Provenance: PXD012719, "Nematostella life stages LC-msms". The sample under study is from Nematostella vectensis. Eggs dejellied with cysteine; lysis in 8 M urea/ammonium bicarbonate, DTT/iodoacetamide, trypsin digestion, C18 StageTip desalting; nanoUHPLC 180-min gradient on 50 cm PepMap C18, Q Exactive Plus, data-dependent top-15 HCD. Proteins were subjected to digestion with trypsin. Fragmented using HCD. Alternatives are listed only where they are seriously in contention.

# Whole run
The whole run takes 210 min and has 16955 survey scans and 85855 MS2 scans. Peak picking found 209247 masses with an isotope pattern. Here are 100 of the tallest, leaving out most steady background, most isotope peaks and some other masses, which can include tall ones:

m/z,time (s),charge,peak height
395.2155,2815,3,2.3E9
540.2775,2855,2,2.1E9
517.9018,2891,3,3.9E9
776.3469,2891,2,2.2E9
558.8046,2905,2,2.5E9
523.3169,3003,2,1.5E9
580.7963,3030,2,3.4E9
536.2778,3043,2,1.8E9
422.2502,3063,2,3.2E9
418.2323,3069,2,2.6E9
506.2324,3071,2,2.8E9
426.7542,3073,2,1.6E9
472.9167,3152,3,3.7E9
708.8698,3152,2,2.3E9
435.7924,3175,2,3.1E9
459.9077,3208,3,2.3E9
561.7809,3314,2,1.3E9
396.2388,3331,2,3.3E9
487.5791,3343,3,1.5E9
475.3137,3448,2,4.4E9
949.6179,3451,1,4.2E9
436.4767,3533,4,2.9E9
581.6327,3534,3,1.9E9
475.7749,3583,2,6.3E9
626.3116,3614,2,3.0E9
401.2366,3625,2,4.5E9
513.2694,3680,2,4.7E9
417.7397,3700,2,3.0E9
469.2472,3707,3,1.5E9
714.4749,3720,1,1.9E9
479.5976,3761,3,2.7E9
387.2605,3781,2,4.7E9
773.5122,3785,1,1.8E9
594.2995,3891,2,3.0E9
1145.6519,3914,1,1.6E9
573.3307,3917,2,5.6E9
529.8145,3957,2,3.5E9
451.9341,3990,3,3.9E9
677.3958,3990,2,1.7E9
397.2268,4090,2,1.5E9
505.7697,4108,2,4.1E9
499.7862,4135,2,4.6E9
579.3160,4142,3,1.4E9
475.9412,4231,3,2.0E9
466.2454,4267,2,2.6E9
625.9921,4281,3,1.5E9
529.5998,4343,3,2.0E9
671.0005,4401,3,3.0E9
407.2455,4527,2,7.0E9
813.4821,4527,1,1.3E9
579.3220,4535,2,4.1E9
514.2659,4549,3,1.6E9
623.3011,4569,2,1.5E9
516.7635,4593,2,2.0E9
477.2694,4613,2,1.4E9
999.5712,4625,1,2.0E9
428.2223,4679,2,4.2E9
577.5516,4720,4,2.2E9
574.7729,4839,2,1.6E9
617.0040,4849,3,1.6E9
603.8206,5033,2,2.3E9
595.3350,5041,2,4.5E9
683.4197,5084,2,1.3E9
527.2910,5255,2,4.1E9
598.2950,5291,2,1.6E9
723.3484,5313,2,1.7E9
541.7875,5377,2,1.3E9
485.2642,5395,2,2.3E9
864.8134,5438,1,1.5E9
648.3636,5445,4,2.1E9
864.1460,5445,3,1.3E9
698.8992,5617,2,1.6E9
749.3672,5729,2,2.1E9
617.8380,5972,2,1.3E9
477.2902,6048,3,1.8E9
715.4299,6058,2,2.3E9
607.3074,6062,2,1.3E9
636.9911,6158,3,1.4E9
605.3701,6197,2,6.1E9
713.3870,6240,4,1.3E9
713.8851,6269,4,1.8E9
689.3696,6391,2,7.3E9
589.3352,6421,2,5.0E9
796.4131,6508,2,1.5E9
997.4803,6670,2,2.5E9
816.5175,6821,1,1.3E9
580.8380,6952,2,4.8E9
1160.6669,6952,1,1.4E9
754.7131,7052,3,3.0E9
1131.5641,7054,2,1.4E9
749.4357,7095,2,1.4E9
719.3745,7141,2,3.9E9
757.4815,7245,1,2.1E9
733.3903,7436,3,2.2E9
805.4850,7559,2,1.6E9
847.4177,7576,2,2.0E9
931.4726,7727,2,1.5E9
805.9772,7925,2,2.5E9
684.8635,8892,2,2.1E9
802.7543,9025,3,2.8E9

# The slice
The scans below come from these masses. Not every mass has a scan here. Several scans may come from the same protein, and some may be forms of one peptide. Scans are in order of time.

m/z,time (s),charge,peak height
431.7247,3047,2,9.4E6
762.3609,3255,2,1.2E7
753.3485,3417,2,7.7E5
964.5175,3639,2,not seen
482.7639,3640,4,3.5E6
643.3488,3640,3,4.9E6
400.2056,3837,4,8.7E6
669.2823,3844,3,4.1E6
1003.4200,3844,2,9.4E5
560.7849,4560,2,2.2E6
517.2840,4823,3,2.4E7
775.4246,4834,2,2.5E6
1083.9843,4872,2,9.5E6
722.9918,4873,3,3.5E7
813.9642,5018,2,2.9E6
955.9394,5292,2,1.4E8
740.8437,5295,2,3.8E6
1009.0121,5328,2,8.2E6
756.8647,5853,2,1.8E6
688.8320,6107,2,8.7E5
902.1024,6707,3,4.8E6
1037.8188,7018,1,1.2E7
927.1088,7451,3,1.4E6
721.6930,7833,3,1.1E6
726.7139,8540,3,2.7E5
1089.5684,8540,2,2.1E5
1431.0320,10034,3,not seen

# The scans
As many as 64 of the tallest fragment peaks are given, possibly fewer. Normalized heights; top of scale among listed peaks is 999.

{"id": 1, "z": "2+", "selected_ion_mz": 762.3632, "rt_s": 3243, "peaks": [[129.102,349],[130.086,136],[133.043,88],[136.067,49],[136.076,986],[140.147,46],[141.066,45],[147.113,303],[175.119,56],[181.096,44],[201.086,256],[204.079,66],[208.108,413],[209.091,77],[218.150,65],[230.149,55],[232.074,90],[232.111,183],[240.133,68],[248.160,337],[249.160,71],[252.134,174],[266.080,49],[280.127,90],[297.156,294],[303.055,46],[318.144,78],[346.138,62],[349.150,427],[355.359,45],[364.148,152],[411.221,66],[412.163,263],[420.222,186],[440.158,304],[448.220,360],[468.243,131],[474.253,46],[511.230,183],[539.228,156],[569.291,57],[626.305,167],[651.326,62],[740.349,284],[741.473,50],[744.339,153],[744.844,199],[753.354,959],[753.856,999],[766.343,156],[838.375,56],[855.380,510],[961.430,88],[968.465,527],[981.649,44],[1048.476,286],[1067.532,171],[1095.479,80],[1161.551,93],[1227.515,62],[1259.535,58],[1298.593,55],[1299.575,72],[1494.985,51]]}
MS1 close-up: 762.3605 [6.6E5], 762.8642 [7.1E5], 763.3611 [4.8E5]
First choice: QPAC[Carbamidomethyl]VIDNGTGYTK
Confidence: very high, 99%
Protein: Actin-related protein 3 (NEMVEDRAFT_v1g165941, A7S3B3)
Fragment ions:
y(1)-H2O: 129.10
y(1)-NH3: 130.09
immonium C(cam): 133.04
immonium Y: 136.08
y(1): 147.11
AC[Carbamidomethyl]-CO internal: 204.08
b(2)-H2O: 208.11
b(2)-NH3: 209.09
y(2)-H2O: 230.15
AC[Carbamidomethyl] internal: 232.07
y(2): 248.16
b(3)-NH3: 280.13
b(3): 297.16
y(3): 411.22
b(4)-NH3: 440.16
y(4): 468.24
b(5)-NH3: 539.23
y(5): 569.29
y(6): 626.31
b(6)-H2O: 651.33
y(7): 740.35
precursor-H2O++: 753.35
precursor-NH3++: 753.86
b(7)-H2O: 766.34
y(8): 855.38
y(9): 968.47
y(10): 1067.53
b(11)-H2O: 1095.48
b(12)-NH3: 1259.54
y(12): 1298.59

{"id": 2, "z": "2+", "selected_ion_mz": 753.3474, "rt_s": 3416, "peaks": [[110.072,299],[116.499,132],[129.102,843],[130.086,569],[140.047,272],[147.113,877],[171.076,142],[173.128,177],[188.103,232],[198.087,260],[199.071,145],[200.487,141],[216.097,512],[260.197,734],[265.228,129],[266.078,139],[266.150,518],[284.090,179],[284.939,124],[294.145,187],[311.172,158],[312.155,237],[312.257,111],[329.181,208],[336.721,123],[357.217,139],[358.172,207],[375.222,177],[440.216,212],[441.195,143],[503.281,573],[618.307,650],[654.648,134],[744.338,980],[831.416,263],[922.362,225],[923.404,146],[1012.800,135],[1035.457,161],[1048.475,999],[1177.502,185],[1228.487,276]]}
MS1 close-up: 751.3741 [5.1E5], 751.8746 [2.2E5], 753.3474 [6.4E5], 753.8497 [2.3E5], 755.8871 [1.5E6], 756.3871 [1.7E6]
First choice: QSLEGC[Carbamidomethyl]NVDQDIK
Confidence: very high, 99%
Protein: Uncharacterized protein (NEMVEDRAFT_v1g246345, A7SNC2)
Fragment ions:
y(1)-H2O: 129.10
y(1)-NH3: 130.09
y(1): 147.11
a(2): 188.10
b(2)-H2O: 198.09
b(2)-NH3: 199.07
b(2): 216.10
y(2): 260.20
b(3)-H2O: 311.17
b(3)-NH3: 312.16
b(3): 329.18
y(3)-H2O: 357.22
y(3): 375.22
b(4)-H2O: 440.22
b(4)-NH3: 441.20
y(4): 503.28
y(5): 618.31
precursor-H2O++: 744.34
y(7): 831.42
y(9): 1048.48
y(10): 1177.50
b(11)-H2O: 1228.49

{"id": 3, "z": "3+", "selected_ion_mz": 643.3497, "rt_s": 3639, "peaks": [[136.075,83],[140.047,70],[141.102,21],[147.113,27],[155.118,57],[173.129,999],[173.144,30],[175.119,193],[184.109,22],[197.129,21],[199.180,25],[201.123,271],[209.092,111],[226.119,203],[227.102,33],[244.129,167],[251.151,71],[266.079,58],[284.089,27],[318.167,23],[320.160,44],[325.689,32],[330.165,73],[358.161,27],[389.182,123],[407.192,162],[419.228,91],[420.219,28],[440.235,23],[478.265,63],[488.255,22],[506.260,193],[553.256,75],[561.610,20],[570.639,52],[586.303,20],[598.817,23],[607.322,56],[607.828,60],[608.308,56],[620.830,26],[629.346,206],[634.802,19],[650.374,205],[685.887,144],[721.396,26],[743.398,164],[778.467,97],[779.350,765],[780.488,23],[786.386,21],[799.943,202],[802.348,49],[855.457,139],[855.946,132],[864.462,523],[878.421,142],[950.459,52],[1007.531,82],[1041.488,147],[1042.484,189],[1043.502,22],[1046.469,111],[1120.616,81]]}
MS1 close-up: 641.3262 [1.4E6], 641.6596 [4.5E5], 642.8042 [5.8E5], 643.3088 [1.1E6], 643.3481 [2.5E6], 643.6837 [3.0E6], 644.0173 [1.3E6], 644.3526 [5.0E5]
First choice: TVELDIHLNDKPIQHR
Confidence: very high, 99%
Protein: Gelsolin-like domain-containing protein (NEMVEDRAFT_v1g158484, A7RGV0)
Fragment ions:
a(2): 173.13
y(1): 175.12
b(2): 201.12
DK internal: 244.13
IH internal: 251.15
y(5)++: 325.69
b(3): 330.17
ELD internal: 358.16
y(3): 440.24
y(10)-NH3++: 620.83
y(10)++: 629.35
y(5): 650.37
y(11)++: 685.89
y(12)++: 743.40
y(6): 778.47
y(13)++: 799.94
y(14)-H2O++: 855.46
y(14)-NH3++: 855.95
y(14)++: 864.46
y(8): 1007.53
y(9): 1120.62

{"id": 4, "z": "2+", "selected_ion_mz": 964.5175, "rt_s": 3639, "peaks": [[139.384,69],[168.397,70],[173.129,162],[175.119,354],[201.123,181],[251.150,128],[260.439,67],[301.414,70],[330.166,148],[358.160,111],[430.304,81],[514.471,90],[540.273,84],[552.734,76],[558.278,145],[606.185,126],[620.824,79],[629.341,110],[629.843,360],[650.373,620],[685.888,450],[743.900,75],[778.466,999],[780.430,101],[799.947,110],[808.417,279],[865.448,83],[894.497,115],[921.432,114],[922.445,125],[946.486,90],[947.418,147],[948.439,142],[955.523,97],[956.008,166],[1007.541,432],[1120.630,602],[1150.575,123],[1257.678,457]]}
Same neutral mass as scan 3, in a different charge state and at about the same time. The peaks in common include scan 3's y(1), y(5), y(6), y(8), y(9), y(10)++, y(11)++ and y(13)++.
First choice: TVELDIHLNDKPIQHR
Confidence: very high, 99%
Protein: Gelsolin-like domain-containing protein (NEMVEDRAFT_v1g158484, A7RGV0)
Fragment ions:
a(2): 173.13
y(1): 175.12
b(2): 201.12
IH internal: 251.15
b(3): 330.17
ELD internal: 358.16
b(5)-H2O: 540.27
b(5): 558.28
y(10)-NH3++: 620.82
y(10)++: 629.34
y(5): 650.37
y(11)++: 685.89
y(6): 778.47
a(7): 780.43
y(13)++: 799.95
b(7): 808.42
precursor-H2O++: 955.52
precursor-NH3++: 956.01
y(8): 1007.54
y(9): 1120.63
b(10): 1150.58
y(10): 1257.68

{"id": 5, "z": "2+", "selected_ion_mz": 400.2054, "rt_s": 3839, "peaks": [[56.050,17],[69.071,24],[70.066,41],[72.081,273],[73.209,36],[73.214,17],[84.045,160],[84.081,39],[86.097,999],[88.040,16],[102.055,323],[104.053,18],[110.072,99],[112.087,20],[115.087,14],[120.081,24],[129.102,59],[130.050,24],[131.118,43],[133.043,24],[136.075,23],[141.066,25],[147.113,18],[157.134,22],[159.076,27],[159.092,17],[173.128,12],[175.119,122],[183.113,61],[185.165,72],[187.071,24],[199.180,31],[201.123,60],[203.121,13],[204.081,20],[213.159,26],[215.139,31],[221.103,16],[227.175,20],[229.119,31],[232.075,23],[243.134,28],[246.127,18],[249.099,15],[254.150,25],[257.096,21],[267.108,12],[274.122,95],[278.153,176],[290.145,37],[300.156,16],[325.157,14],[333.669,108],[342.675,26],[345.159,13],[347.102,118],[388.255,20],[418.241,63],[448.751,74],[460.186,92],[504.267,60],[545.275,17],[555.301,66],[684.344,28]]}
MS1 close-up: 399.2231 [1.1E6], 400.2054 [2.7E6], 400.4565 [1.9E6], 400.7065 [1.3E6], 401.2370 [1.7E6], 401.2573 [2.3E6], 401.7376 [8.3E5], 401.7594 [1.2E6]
First choice: none found

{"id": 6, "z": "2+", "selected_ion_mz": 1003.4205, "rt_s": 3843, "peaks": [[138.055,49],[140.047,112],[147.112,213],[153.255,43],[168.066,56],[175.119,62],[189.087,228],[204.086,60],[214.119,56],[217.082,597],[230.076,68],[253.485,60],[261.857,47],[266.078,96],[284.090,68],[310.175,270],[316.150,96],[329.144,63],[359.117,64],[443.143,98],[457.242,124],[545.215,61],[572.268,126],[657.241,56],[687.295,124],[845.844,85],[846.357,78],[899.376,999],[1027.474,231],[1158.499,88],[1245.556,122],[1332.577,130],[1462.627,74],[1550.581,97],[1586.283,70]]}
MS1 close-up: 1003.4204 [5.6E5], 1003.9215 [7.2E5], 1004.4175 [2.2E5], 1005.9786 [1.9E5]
First choice: SEVNDESSMKPDDDFYK
Confidence: very high, 99%
Protein: Gelsolin-like domain-containing protein (NEMVEDRAFT_v1g158484, A7RGV0)
Fragment ions:
y(1): 147.11
a(2): 189.09
VN internal: 214.12
b(2): 217.08
ND internal: 230.08
y(2): 310.18
b(3): 316.15
VND internal: 329.14
NDE internal: 359.12
y(3): 457.24
b(5): 545.22
y(4): 572.27
b(6)-NH3: 657.24
y(5): 687.30
y(14)++: 845.84
y(7): 899.38
y(8): 1027.47
y(9): 1158.50
y(10): 1245.56
y(11): 1332.58

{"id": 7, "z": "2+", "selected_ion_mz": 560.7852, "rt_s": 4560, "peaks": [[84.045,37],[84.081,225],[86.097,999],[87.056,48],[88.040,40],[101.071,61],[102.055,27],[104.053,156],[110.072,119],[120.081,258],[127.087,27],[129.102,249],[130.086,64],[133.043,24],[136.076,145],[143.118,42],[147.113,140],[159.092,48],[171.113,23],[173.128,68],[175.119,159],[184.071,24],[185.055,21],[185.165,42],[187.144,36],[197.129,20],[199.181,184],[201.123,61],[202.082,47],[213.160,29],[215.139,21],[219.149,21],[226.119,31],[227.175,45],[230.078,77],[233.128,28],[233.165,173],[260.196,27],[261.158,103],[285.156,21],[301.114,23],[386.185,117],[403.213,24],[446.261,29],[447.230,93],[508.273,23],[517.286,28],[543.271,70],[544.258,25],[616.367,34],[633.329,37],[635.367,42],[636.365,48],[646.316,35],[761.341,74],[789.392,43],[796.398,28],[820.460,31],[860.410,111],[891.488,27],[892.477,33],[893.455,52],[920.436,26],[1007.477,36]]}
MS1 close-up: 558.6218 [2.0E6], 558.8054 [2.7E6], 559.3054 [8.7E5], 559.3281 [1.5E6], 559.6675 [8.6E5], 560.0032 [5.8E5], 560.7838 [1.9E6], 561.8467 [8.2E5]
First choice: NDAGFVAALDK
Confidence: very high, 98%
Protein: Cullin-1 (NEMVEDRAFT_v1g189228, A7SFF7)
Fragment ions:
immonium K-NH3: 84.08
immonium L/I: 86.10
a(1): 87.06
immonium D: 88.04
immonium F: 120.08
y(1)-H2O: 129.10
y(1)-NH3: 130.09
y(1): 147.11
a(2): 202.08
b(2): 230.08
b(3): 301.11
y(4): 446.26
y(6): 616.37
y(8): 820.46
y(9): 891.49

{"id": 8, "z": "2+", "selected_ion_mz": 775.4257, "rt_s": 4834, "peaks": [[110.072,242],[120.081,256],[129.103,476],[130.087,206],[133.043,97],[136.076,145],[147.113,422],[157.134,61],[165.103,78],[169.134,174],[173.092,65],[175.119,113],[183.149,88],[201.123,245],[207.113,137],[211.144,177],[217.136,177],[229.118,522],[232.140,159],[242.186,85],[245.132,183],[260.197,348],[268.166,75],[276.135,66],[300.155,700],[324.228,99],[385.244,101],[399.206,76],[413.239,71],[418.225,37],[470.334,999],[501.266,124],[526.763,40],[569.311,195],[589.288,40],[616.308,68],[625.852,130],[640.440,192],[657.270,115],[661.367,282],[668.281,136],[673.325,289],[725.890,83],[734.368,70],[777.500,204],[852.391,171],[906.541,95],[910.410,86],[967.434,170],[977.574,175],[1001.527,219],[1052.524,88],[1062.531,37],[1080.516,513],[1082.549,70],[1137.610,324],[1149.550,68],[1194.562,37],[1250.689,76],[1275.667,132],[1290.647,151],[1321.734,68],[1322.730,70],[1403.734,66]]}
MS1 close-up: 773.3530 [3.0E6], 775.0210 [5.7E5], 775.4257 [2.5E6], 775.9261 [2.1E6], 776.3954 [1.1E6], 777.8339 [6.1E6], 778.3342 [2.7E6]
First choice: VEALC[Carbamidomethyl]AEHGIPLLK
Confidence: very high, 99%
Protein: 40S ribosomal protein S12 (NEMVEDRAFT_v1g171532, A7SK96)
Fragment ions:
immonium H: 110.07
y(1)-H2O: 129.10
y(1)-NH3: 130.09
immonium C(cam): 133.04
y(1): 147.11
IP-CO internal: 183.15
a(2): 201.12
IP internal: 211.14
b(2): 229.12
y(2)-H2O: 242.19
y(2): 260.20
GIP internal: 268.17
b(3): 300.16
IPL internal: 324.23
a(4): 385.24
b(4): 413.24
y(4): 470.33
y(10)++: 569.31
b(11)++: 589.29
y(11)++: 625.85
y(6): 640.44
y(12)++: 661.37
y(13)++: 725.89
y(7): 777.50
y(8): 906.54
b(8): 910.41
b(9): 967.43
y(9): 977.57
a(10): 1052.52
b(10): 1080.52
y(10): 1137.61
y(11): 1250.69
b(12): 1290.65
y(12): 1321.73
y(12) 13C: 1322.73
b(13): 1403.73

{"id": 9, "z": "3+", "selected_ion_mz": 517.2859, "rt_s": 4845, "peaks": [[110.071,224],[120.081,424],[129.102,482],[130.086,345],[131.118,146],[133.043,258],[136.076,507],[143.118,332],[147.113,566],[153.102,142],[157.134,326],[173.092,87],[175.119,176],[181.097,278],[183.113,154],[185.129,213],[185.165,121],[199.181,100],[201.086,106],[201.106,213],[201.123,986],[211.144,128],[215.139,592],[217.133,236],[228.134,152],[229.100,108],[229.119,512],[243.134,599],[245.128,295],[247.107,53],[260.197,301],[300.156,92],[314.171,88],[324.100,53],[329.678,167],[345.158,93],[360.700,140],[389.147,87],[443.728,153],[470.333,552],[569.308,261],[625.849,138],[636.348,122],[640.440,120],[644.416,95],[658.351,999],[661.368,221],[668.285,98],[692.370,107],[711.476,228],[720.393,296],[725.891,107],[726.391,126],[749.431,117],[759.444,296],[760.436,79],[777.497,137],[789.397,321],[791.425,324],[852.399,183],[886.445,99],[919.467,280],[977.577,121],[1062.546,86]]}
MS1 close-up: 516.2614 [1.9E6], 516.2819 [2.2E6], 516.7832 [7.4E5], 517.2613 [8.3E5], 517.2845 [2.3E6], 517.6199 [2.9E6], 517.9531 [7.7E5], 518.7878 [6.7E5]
Same neutral mass as scan 8, in a different charge state and at about the same time. Recurring here: scan 8's y(4), y(6), y(7), y(9), y(10)++, y(11)++, y(12)++ and y(13)++.
First choice: VEALC[Carbamidomethyl]AEHGIPLLK
Confidence: very high, 99%
Protein: 40S ribosomal protein S12 (NEMVEDRAFT_v1g171532, A7SK96)
Fragment ions:
immonium H: 110.07
y(1)-H2O: 129.10
y(1)-NH3: 130.09
immonium C(cam): 133.04
y(1): 147.11
a(2): 201.12
b(2): 229.12
y(2): 260.20
b(3): 300.16
EAL internal: 314.17
ALC[Carbamidomethyl] internal: 345.16
y(4): 470.33
y(10)++: 569.31
y(11)++: 625.85
y(6): 640.44
y(12)++: 661.37
y(13)++: 725.89
y(13)++ 13C: 726.39
y(7): 777.50
y(9): 977.58

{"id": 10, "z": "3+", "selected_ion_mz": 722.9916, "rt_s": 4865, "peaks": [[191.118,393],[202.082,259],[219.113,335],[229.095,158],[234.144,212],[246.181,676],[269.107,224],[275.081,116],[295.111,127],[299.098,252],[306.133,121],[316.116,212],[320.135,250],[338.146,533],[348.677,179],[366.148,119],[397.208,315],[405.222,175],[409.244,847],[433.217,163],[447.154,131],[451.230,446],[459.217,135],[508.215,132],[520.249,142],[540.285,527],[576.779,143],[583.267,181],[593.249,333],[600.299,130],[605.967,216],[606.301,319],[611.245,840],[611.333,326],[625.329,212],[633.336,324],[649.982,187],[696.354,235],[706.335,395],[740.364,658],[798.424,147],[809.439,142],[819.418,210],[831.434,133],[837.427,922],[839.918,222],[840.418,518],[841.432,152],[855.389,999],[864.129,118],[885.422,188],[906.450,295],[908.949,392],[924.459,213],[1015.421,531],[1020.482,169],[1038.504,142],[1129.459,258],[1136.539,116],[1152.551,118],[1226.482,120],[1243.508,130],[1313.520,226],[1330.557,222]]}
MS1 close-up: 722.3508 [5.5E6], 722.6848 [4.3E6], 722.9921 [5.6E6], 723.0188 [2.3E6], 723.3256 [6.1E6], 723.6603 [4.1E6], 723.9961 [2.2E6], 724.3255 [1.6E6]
First choice: EAHLC[Carbamidomethyl]ILSNNC[Carbamidomethyl]DEAMYVK
Confidence: very high, 99%
Protein: 40S ribosomal protein S12 (NEMVEDRAFT_v1g171532, A7SK96)
Fragment ions:
SN internal: 202.08
NN internal: 229.10
y(2): 246.18
NC[Carbamidomethyl] internal: 275.08
MY internal: 295.11
b(5)++: 306.13
DEA internal: 316.12
b(3)-H2O: 320.14
b(3): 338.15
AMY internal: 366.15
y(3): 409.24
b(4)-H2O: 433.22
DEAM internal: 447.15
b(4): 451.23
y(8)++: 508.22
y(4): 540.29
b(10)++: 576.78
b(5)-H2O: 593.25
b(6)-H2O: 706.34
y(6): 740.36
a(7): 809.44
b(7)-H2O: 819.42
b(7): 837.43
y(7): 855.39
b(8)-H2O: 906.45
b(8): 924.46
y(8): 1015.42
b(9): 1038.50
y(9): 1129.46
b(10): 1152.55
y(10)-NH3: 1226.48
y(10): 1243.51
y(11)-NH3: 1313.52

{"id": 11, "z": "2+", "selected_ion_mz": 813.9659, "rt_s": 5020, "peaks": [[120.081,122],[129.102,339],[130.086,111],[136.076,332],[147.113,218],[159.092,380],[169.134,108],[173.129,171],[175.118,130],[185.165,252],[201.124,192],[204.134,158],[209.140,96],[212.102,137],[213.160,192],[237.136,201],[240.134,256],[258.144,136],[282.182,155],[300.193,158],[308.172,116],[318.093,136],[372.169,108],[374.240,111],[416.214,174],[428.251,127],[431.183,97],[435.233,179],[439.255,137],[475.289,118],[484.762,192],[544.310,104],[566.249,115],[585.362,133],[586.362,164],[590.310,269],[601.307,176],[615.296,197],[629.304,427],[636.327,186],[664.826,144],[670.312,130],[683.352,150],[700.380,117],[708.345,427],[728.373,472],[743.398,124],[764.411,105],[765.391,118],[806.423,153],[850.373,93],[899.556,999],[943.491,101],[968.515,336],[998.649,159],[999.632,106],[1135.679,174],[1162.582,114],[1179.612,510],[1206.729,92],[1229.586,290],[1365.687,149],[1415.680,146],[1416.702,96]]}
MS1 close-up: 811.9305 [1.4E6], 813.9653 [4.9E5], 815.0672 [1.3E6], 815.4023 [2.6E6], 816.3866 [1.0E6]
First choice: ASVYAHVPITLTNLK
Confidence: very high, 99%
Protein: Uncharacterized protein (NEMVEDRAFT_v1g130842, A7ST97)
Fragment ions:
y(1)-H2O: 129.10
y(1)-NH3: 130.09
immonium Y: 136.08
y(1): 147.11
b(3)-H2O: 240.13
b(3): 258.14
AHV internal: 308.17
YAH internal: 372.17
y(3): 374.24
y(4): 475.29
a(6): 601.31
b(6): 629.30
a(7): 700.38
b(7): 728.37
y(8): 899.56
y(10): 1135.68
y(11): 1206.73

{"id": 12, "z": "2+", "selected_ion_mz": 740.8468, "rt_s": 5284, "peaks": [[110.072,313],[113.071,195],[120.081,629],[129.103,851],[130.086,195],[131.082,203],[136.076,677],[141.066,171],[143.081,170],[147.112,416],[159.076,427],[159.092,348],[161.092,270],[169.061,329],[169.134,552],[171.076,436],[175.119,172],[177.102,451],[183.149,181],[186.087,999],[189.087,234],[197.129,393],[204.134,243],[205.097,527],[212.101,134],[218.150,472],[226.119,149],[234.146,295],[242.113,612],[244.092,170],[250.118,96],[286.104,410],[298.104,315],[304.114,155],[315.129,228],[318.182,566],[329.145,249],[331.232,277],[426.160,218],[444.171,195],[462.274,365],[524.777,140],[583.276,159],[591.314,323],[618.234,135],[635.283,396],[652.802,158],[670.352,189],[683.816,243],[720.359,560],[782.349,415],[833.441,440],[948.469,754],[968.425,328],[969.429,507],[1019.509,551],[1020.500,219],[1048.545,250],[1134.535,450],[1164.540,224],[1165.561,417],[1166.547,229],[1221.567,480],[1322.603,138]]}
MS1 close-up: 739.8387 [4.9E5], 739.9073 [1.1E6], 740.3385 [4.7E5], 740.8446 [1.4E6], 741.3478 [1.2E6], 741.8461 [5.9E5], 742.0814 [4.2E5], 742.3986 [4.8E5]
First choice: ASTSDADIEEMLAK
Confidence: very high, 99%
Protein: Uncharacterized protein (NEMVEDRAFT_v1g184920, A7S2L3)
Fragment ions:
y(1)-H2O: 129.10
y(1)-NH3: 130.09
a(2): 131.08
b(2)-H2O: 141.07
y(1): 147.11
b(2): 159.08
y(2): 218.15
b(3)-H2O: 242.11
TSD-H2O internal: 286.10
TSD internal: 304.11
b(4)-H2O: 329.15
y(3): 331.23
b(5)-H2O: 444.17
y(4): 462.27
y(5): 591.31
y(12)-H2O++: 652.80
y(6): 720.36
y(7): 833.44
y(8): 948.47
y(9): 1019.51
y(10): 1134.54
y(11): 1221.57
y(12): 1322.60

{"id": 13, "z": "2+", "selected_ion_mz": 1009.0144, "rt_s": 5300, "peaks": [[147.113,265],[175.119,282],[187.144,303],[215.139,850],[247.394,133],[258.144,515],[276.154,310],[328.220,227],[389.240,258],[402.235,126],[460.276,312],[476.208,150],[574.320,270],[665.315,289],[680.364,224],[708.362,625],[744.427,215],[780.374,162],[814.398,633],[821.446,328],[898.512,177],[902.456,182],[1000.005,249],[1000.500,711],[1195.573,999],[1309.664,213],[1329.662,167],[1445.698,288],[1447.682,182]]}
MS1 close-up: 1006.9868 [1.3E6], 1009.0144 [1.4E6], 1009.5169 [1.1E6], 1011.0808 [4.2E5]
First choice: TLLENHIC[Carbamidomethyl]YQGLNALEK picked at isotope +1
Confidence: very high, 99%
Protein: Cullin-1 (NEMVEDRAFT_v1g189228, A7SFF7)
Fragment ions:
y(1): 147.11
a(2): 187.14
b(2): 215.14
y(2)-H2O: 258.14
y(2): 276.15
b(3): 328.22
y(3): 389.24
y(4): 460.28
y(5): 574.32
b(11)++: 665.32
b(6): 708.36
y(7): 744.43
y(13)++: 780.37
b(14)++: 814.40
b(7): 821.45
precursor-NH3++: 1000.01
precursor-NH3++ 13C: 1000.50
y(10): 1195.57
y(12): 1445.70

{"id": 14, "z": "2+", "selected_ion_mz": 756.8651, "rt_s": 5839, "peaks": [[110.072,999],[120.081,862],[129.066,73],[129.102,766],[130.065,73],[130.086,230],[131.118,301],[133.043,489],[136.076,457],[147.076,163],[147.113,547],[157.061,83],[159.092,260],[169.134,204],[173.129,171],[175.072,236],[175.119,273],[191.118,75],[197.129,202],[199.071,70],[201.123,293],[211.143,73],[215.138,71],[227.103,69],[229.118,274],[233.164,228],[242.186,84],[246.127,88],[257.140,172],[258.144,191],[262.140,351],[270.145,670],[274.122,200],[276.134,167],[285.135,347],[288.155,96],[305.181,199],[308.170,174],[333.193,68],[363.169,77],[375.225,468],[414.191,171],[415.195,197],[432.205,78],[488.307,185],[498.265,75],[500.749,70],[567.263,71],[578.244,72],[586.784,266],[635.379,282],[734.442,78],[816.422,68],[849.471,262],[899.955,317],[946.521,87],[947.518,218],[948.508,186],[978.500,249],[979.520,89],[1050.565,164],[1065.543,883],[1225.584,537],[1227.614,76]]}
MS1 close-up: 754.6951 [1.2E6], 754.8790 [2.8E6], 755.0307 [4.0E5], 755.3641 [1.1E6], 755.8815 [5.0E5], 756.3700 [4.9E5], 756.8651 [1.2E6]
First choice: SSLC[Carbamidomethyl]SEDVFILDK
Confidence: very high, 99%
Protein: Gelsolin-like domain-containing protein (NEMVEDRAFT_v1g158484, A7RGV0)
Fragment ions:
immonium F: 120.08
y(1)-H2O: 129.10
y(1)-NH3: 130.09
immonium C(cam): 133.04
a(2): 147.08
y(1): 147.11
b(2)-H2O: 157.06
b(2): 175.07
y(2): 262.14
b(3)-H2O: 270.15
b(3): 288.16
y(3): 375.23
y(4): 488.31
y(5): 635.38
y(6): 734.44
y(7): 849.47
y(8): 978.50
y(9): 1065.54
y(10): 1225.58

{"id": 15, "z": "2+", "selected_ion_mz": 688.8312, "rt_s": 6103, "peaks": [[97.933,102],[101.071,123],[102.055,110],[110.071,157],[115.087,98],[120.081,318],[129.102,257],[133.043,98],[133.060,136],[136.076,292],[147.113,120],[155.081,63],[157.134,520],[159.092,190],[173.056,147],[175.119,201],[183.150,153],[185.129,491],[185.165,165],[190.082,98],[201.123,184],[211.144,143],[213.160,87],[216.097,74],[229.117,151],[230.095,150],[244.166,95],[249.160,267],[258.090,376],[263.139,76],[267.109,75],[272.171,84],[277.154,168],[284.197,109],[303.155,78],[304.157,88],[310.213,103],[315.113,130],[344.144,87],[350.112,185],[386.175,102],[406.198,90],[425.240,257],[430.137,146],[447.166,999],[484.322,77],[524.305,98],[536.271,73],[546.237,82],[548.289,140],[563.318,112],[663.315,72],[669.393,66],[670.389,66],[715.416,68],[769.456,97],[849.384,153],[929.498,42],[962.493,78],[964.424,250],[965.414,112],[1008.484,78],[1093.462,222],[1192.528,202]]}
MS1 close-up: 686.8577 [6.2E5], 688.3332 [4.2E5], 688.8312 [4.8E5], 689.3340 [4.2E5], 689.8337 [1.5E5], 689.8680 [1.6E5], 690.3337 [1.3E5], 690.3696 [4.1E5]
First choice: AIVEDWDLMER
Confidence: very high, 99%
Protein: Actin-related protein 3 (NEMVEDRAFT_v1g165941, A7S3B3)
Fragment ions:
immonium E: 102.06
a(2): 157.13
immonium W: 159.09
y(1): 175.12
b(2): 185.13
b(3): 284.20
y(2): 304.16
VED internal: 344.14
WDLM internal: 546.24
y(4): 548.29
y(5): 663.32
y(6): 849.38
y(7): 964.42
y(8): 1093.46
y(9): 1192.53

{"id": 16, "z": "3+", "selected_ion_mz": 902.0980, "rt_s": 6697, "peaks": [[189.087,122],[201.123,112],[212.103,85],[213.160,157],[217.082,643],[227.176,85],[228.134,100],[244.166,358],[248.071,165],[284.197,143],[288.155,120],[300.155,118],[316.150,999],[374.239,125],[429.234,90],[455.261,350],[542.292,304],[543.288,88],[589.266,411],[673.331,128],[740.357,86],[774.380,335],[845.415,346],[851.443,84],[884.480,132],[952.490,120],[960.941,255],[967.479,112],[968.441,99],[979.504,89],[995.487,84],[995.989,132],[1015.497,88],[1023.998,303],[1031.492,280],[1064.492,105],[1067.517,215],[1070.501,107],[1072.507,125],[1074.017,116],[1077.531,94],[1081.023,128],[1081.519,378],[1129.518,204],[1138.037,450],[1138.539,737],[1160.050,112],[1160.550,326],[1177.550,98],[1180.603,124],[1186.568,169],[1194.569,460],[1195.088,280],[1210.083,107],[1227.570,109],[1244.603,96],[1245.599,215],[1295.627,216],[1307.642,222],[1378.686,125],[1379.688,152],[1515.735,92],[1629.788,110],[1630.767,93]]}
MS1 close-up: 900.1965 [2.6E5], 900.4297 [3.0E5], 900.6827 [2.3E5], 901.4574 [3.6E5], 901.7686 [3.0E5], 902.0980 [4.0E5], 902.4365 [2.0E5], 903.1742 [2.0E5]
First choice: TDVINN[Deamidated]GGGFVNHALYWATMSPNPK
Confidence: high, 85%
Runners-up: TDVIN[Deamidated]NGGGFVNHALYWATMSPNPK (very low, 10%)
Same sequence; the site is what is uncertain.
Protein: Superoxide dismutase (NEMVEDRAFT_v1g94316, A7RUV6)
Fragment ions (first sequence):
a(2): 189.09
PN internal: 212.10
VI internal: 213.16
b(2): 217.08
y(4)++: 228.13
y(2): 244.17
a(3): 288.16
b(3): 316.15
b(4): 429.23
y(4): 455.26
y(5): 542.29
y(10)-NH3++: 589.27
y(6): 673.33
y(7): 774.38
y(8): 845.42
y(18)++: 995.49
y(18)++ 13C: 995.99
y(19)-NH3++: 1015.50
y(19)++: 1024.00
y(9): 1031.49
y(20)-H2O++: 1072.51
y(20)++: 1081.52
y(21)-H2O++: 1129.52
y(21)++: 1138.54
y(10)-NH3: 1177.55
y(22)-NH3++: 1186.57
y(10): 1194.57
y(22)++: 1195.09
y(23)++: 1244.60
y(11): 1307.64
y(12): 1378.69
y(12) 13C: 1379.69
y(13): 1515.74
y(14): 1629.79

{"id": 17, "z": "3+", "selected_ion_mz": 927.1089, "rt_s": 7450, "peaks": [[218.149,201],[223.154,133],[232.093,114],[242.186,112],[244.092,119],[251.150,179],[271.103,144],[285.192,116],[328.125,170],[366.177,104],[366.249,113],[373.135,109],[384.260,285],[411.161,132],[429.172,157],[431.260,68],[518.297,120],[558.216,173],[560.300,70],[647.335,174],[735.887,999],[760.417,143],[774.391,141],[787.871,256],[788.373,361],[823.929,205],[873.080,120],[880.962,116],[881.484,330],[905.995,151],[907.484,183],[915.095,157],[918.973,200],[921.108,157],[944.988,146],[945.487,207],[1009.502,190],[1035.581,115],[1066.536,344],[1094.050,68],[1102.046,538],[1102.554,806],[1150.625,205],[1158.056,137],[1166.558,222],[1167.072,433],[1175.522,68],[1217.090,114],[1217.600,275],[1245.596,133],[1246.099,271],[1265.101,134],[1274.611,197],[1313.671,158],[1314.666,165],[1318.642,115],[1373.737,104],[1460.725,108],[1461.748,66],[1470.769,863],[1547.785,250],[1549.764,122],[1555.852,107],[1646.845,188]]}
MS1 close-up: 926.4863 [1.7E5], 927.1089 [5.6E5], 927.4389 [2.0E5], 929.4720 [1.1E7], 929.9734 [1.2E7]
First choice: no confident match

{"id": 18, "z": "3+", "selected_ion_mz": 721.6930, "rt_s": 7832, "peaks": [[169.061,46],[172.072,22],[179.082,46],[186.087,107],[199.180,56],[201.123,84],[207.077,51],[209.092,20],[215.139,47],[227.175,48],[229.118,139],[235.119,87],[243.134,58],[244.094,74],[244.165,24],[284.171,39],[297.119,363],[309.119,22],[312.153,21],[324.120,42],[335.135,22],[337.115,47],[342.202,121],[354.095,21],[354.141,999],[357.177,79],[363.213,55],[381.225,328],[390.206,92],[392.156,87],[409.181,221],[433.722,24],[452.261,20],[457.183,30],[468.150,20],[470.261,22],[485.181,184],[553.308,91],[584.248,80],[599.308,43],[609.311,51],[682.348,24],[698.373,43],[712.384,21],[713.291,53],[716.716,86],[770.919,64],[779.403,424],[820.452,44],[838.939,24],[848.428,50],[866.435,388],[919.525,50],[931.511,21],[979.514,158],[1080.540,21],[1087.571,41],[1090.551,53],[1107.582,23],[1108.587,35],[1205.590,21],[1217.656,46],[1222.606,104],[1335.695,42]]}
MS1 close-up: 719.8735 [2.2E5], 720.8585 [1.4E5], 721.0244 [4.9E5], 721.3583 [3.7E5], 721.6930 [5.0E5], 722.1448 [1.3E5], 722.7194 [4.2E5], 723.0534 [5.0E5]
First choice: no confident match

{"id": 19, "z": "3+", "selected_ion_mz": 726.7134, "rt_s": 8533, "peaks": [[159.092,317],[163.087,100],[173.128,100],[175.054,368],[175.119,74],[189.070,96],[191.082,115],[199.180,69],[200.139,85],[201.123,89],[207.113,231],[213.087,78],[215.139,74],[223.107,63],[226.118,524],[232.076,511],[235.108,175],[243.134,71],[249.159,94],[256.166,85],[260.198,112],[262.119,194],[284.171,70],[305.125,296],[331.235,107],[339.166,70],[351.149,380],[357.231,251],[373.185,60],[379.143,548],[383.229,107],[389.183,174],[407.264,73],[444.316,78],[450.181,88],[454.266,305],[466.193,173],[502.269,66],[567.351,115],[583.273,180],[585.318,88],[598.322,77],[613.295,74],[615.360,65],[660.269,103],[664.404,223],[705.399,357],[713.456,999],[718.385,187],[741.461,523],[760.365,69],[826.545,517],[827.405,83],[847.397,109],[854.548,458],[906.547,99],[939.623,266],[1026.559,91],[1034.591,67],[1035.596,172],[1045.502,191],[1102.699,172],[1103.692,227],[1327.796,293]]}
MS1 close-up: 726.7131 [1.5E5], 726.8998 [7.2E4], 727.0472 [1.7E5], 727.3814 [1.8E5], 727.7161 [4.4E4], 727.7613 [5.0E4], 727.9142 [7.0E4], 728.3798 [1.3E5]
First choice: [Carbamyl]-MGFAGNTEPQYILPTAIAIK
Confidence: high, 90%
Protein: Actin-related protein 3 (NEMVEDRAFT_v1g165941, A7S3B3)
Fragment ions:
b(1): 175.05
b(2): 232.08
AIA internal: 256.17
y(2): 260.20
y(3): 331.24
a(3): 351.15
y(7)++: 357.23
b(3): 379.14
LPTA internal: 383.23
PQY internal: 389.18
y(4): 444.32
b(4): 450.18
PTAIA internal: 454.27
PQYI internal: 502.27
PTAIAI internal: 567.35
y(12)++: 664.40
y(7): 713.46
y(8): 826.55
y(9): 939.62
y(10): 1102.70
y(12): 1327.80

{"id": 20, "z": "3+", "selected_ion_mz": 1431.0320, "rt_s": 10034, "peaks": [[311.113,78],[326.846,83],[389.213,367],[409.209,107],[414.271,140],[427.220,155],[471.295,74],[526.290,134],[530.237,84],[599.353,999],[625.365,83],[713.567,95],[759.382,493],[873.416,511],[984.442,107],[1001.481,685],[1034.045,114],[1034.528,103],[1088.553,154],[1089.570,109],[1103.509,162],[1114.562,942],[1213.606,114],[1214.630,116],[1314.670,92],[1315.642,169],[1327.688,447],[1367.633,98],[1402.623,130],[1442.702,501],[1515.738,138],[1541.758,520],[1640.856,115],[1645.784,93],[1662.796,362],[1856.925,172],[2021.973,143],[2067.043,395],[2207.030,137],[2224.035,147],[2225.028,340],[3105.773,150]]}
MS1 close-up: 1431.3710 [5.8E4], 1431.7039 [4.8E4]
First choice: FLGPEIFFHPEFSNPDFTTPLSEVVDNVIQNC[Carbamidomethyl]PIDVR picked at isotope +1
Confidence: high, 90%
Protein: Actin-related protein 3 (NEMVEDRAFT_v1g165941, A7S3B3)
Fragment ions:
y(3): 389.21
PLSE internal: 427.22
PLSEV internal: 526.29
y(5): 599.35
y(6): 759.38
y(7): 873.42
y(8)-NH3: 984.44
y(8): 1001.48
y(18)++: 1034.05
b(9): 1088.55
b(19)-H2O++: 1103.51
y(9): 1114.56
b(11): 1314.67
y(11): 1327.69
y(12): 1442.70
y(13): 1541.76
y(14): 1640.86
b(14)-NH3: 1645.78
b(14): 1662.80
y(16): 1856.93
b(17): 2021.97
y(18): 2067.04
b(19)-NH3: 2207.03
b(19): 2224.04
b(19) 13C: 2225.03

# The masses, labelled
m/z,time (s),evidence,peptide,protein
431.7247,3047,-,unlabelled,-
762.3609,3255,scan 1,QPAC[Carbamidomethyl]VIDNGTGYTK,Actin-related protein 3 (A7S3B3)
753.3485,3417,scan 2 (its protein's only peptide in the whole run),QSLEGC[Carbamidomethyl]NVDQDIK,Uncharacterized protein (A7SNC2) (rests on one peptide)
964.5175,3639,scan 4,TVELDIHLNDKPIQHR,Gelsolin-like domain-containing protein (A7RGV0)
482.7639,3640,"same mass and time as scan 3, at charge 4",TVELDIHLNDKPIQHR,Gelsolin-like domain-containing protein (A7RGV0)
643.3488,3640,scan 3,TVELDIHLNDKPIQHR,Gelsolin-like domain-containing protein (A7RGV0)
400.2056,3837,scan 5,unlabelled,-
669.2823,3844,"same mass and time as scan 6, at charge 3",SEVNDESSMKPDDDFYK,Gelsolin-like domain-containing protein (A7RGV0)
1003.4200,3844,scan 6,SEVNDESSMKPDDDFYK,Gelsolin-like domain-containing protein (A7RGV0)
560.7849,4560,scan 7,NDAGFVAALDK,Cullin-1 (A7SFF7)
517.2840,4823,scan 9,VEALC[Carbamidomethyl]AEHGIPLLK,40S ribosomal protein S12 (A7SK96)
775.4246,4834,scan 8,VEALC[Carbamidomethyl]AEHGIPLLK,40S ribosomal protein S12 (A7SK96)
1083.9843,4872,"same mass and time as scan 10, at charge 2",EAHLC[Carbamidomethyl]ILSNNC[Carbamidomethyl]DEAMYVK,40S ribosomal protein S12 (A7SK96)
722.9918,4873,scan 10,EAHLC[Carbamidomethyl]ILSNNC[Carbamidomethyl]DEAMYVK,40S ribosomal protein S12 (A7SK96)
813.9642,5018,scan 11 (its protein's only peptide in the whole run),ASVYAHVPITLTNLK,Uncharacterized protein (A7ST97) (rests on one peptide)
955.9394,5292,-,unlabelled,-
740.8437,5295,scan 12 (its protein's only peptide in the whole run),ASTSDADIEEMLAK,Uncharacterized protein (A7S2L3) (rests on one peptide)
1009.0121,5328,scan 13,TLLENHIC[Carbamidomethyl]YQGLNALEK picked at isotope +1,Cullin-1 (A7SFF7)
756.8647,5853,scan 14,SSLC[Carbamidomethyl]SEDVFILDK,Gelsolin-like domain-containing protein (A7RGV0)
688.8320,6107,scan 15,AIVEDWDLMER,Actin-related protein 3 (A7S3B3)
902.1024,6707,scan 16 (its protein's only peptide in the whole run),TDVINN[Deamidated]GGGFVNHALYWATMSPNPK (site uncertain),Superoxide dismutase (A7RUV6) (rests on one peptide)
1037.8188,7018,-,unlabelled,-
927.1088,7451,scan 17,unlabelled,-
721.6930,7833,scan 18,unlabelled,-
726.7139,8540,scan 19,[Carbamyl]-MGFAGNTEPQYILPTAIAIK,Actin-related protein 3 (A7S3B3)
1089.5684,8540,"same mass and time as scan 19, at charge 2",[Carbamyl]-MGFAGNTEPQYILPTAIAIK,Actin-related protein 3 (A7S3B3)
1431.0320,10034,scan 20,FLGPEIFFHPEFSNPDFTTPLSEVVDNVIQNC[Carbamidomethyl]PIDVR picked at isotope +1,Actin-related protein 3 (A7S3B3)

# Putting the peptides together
- Scans 1, 15, 19 and 20: 4 peptides of Actin-related protein 3 (NEMVEDRAFT_v1g165941, A7S3B3). These scans cover residues 5-38, 81-91 and 276-312 of its 418 residues.
- Scans 3, 4, 6 and 14: 3 peptides of Gelsolin-like domain-containing protein (NEMVEDRAFT_v1g158484, A7RGV0). These scans cover residues 113-128, 189-201 and 238-254 of its 371 residues.
- Scans 7 and 13: 2 peptides of Cullin-1 (NEMVEDRAFT_v1g189228, A7SFF7). These scans cover residues 332-348 and 383-393 of its 769 residues.
- Scans 8, 9 and 10: 2 peptides of 40S ribosomal protein S12 (NEMVEDRAFT_v1g171532, A7SK96). These scans cover residues 53-70 and 72-85 of its 141 residues.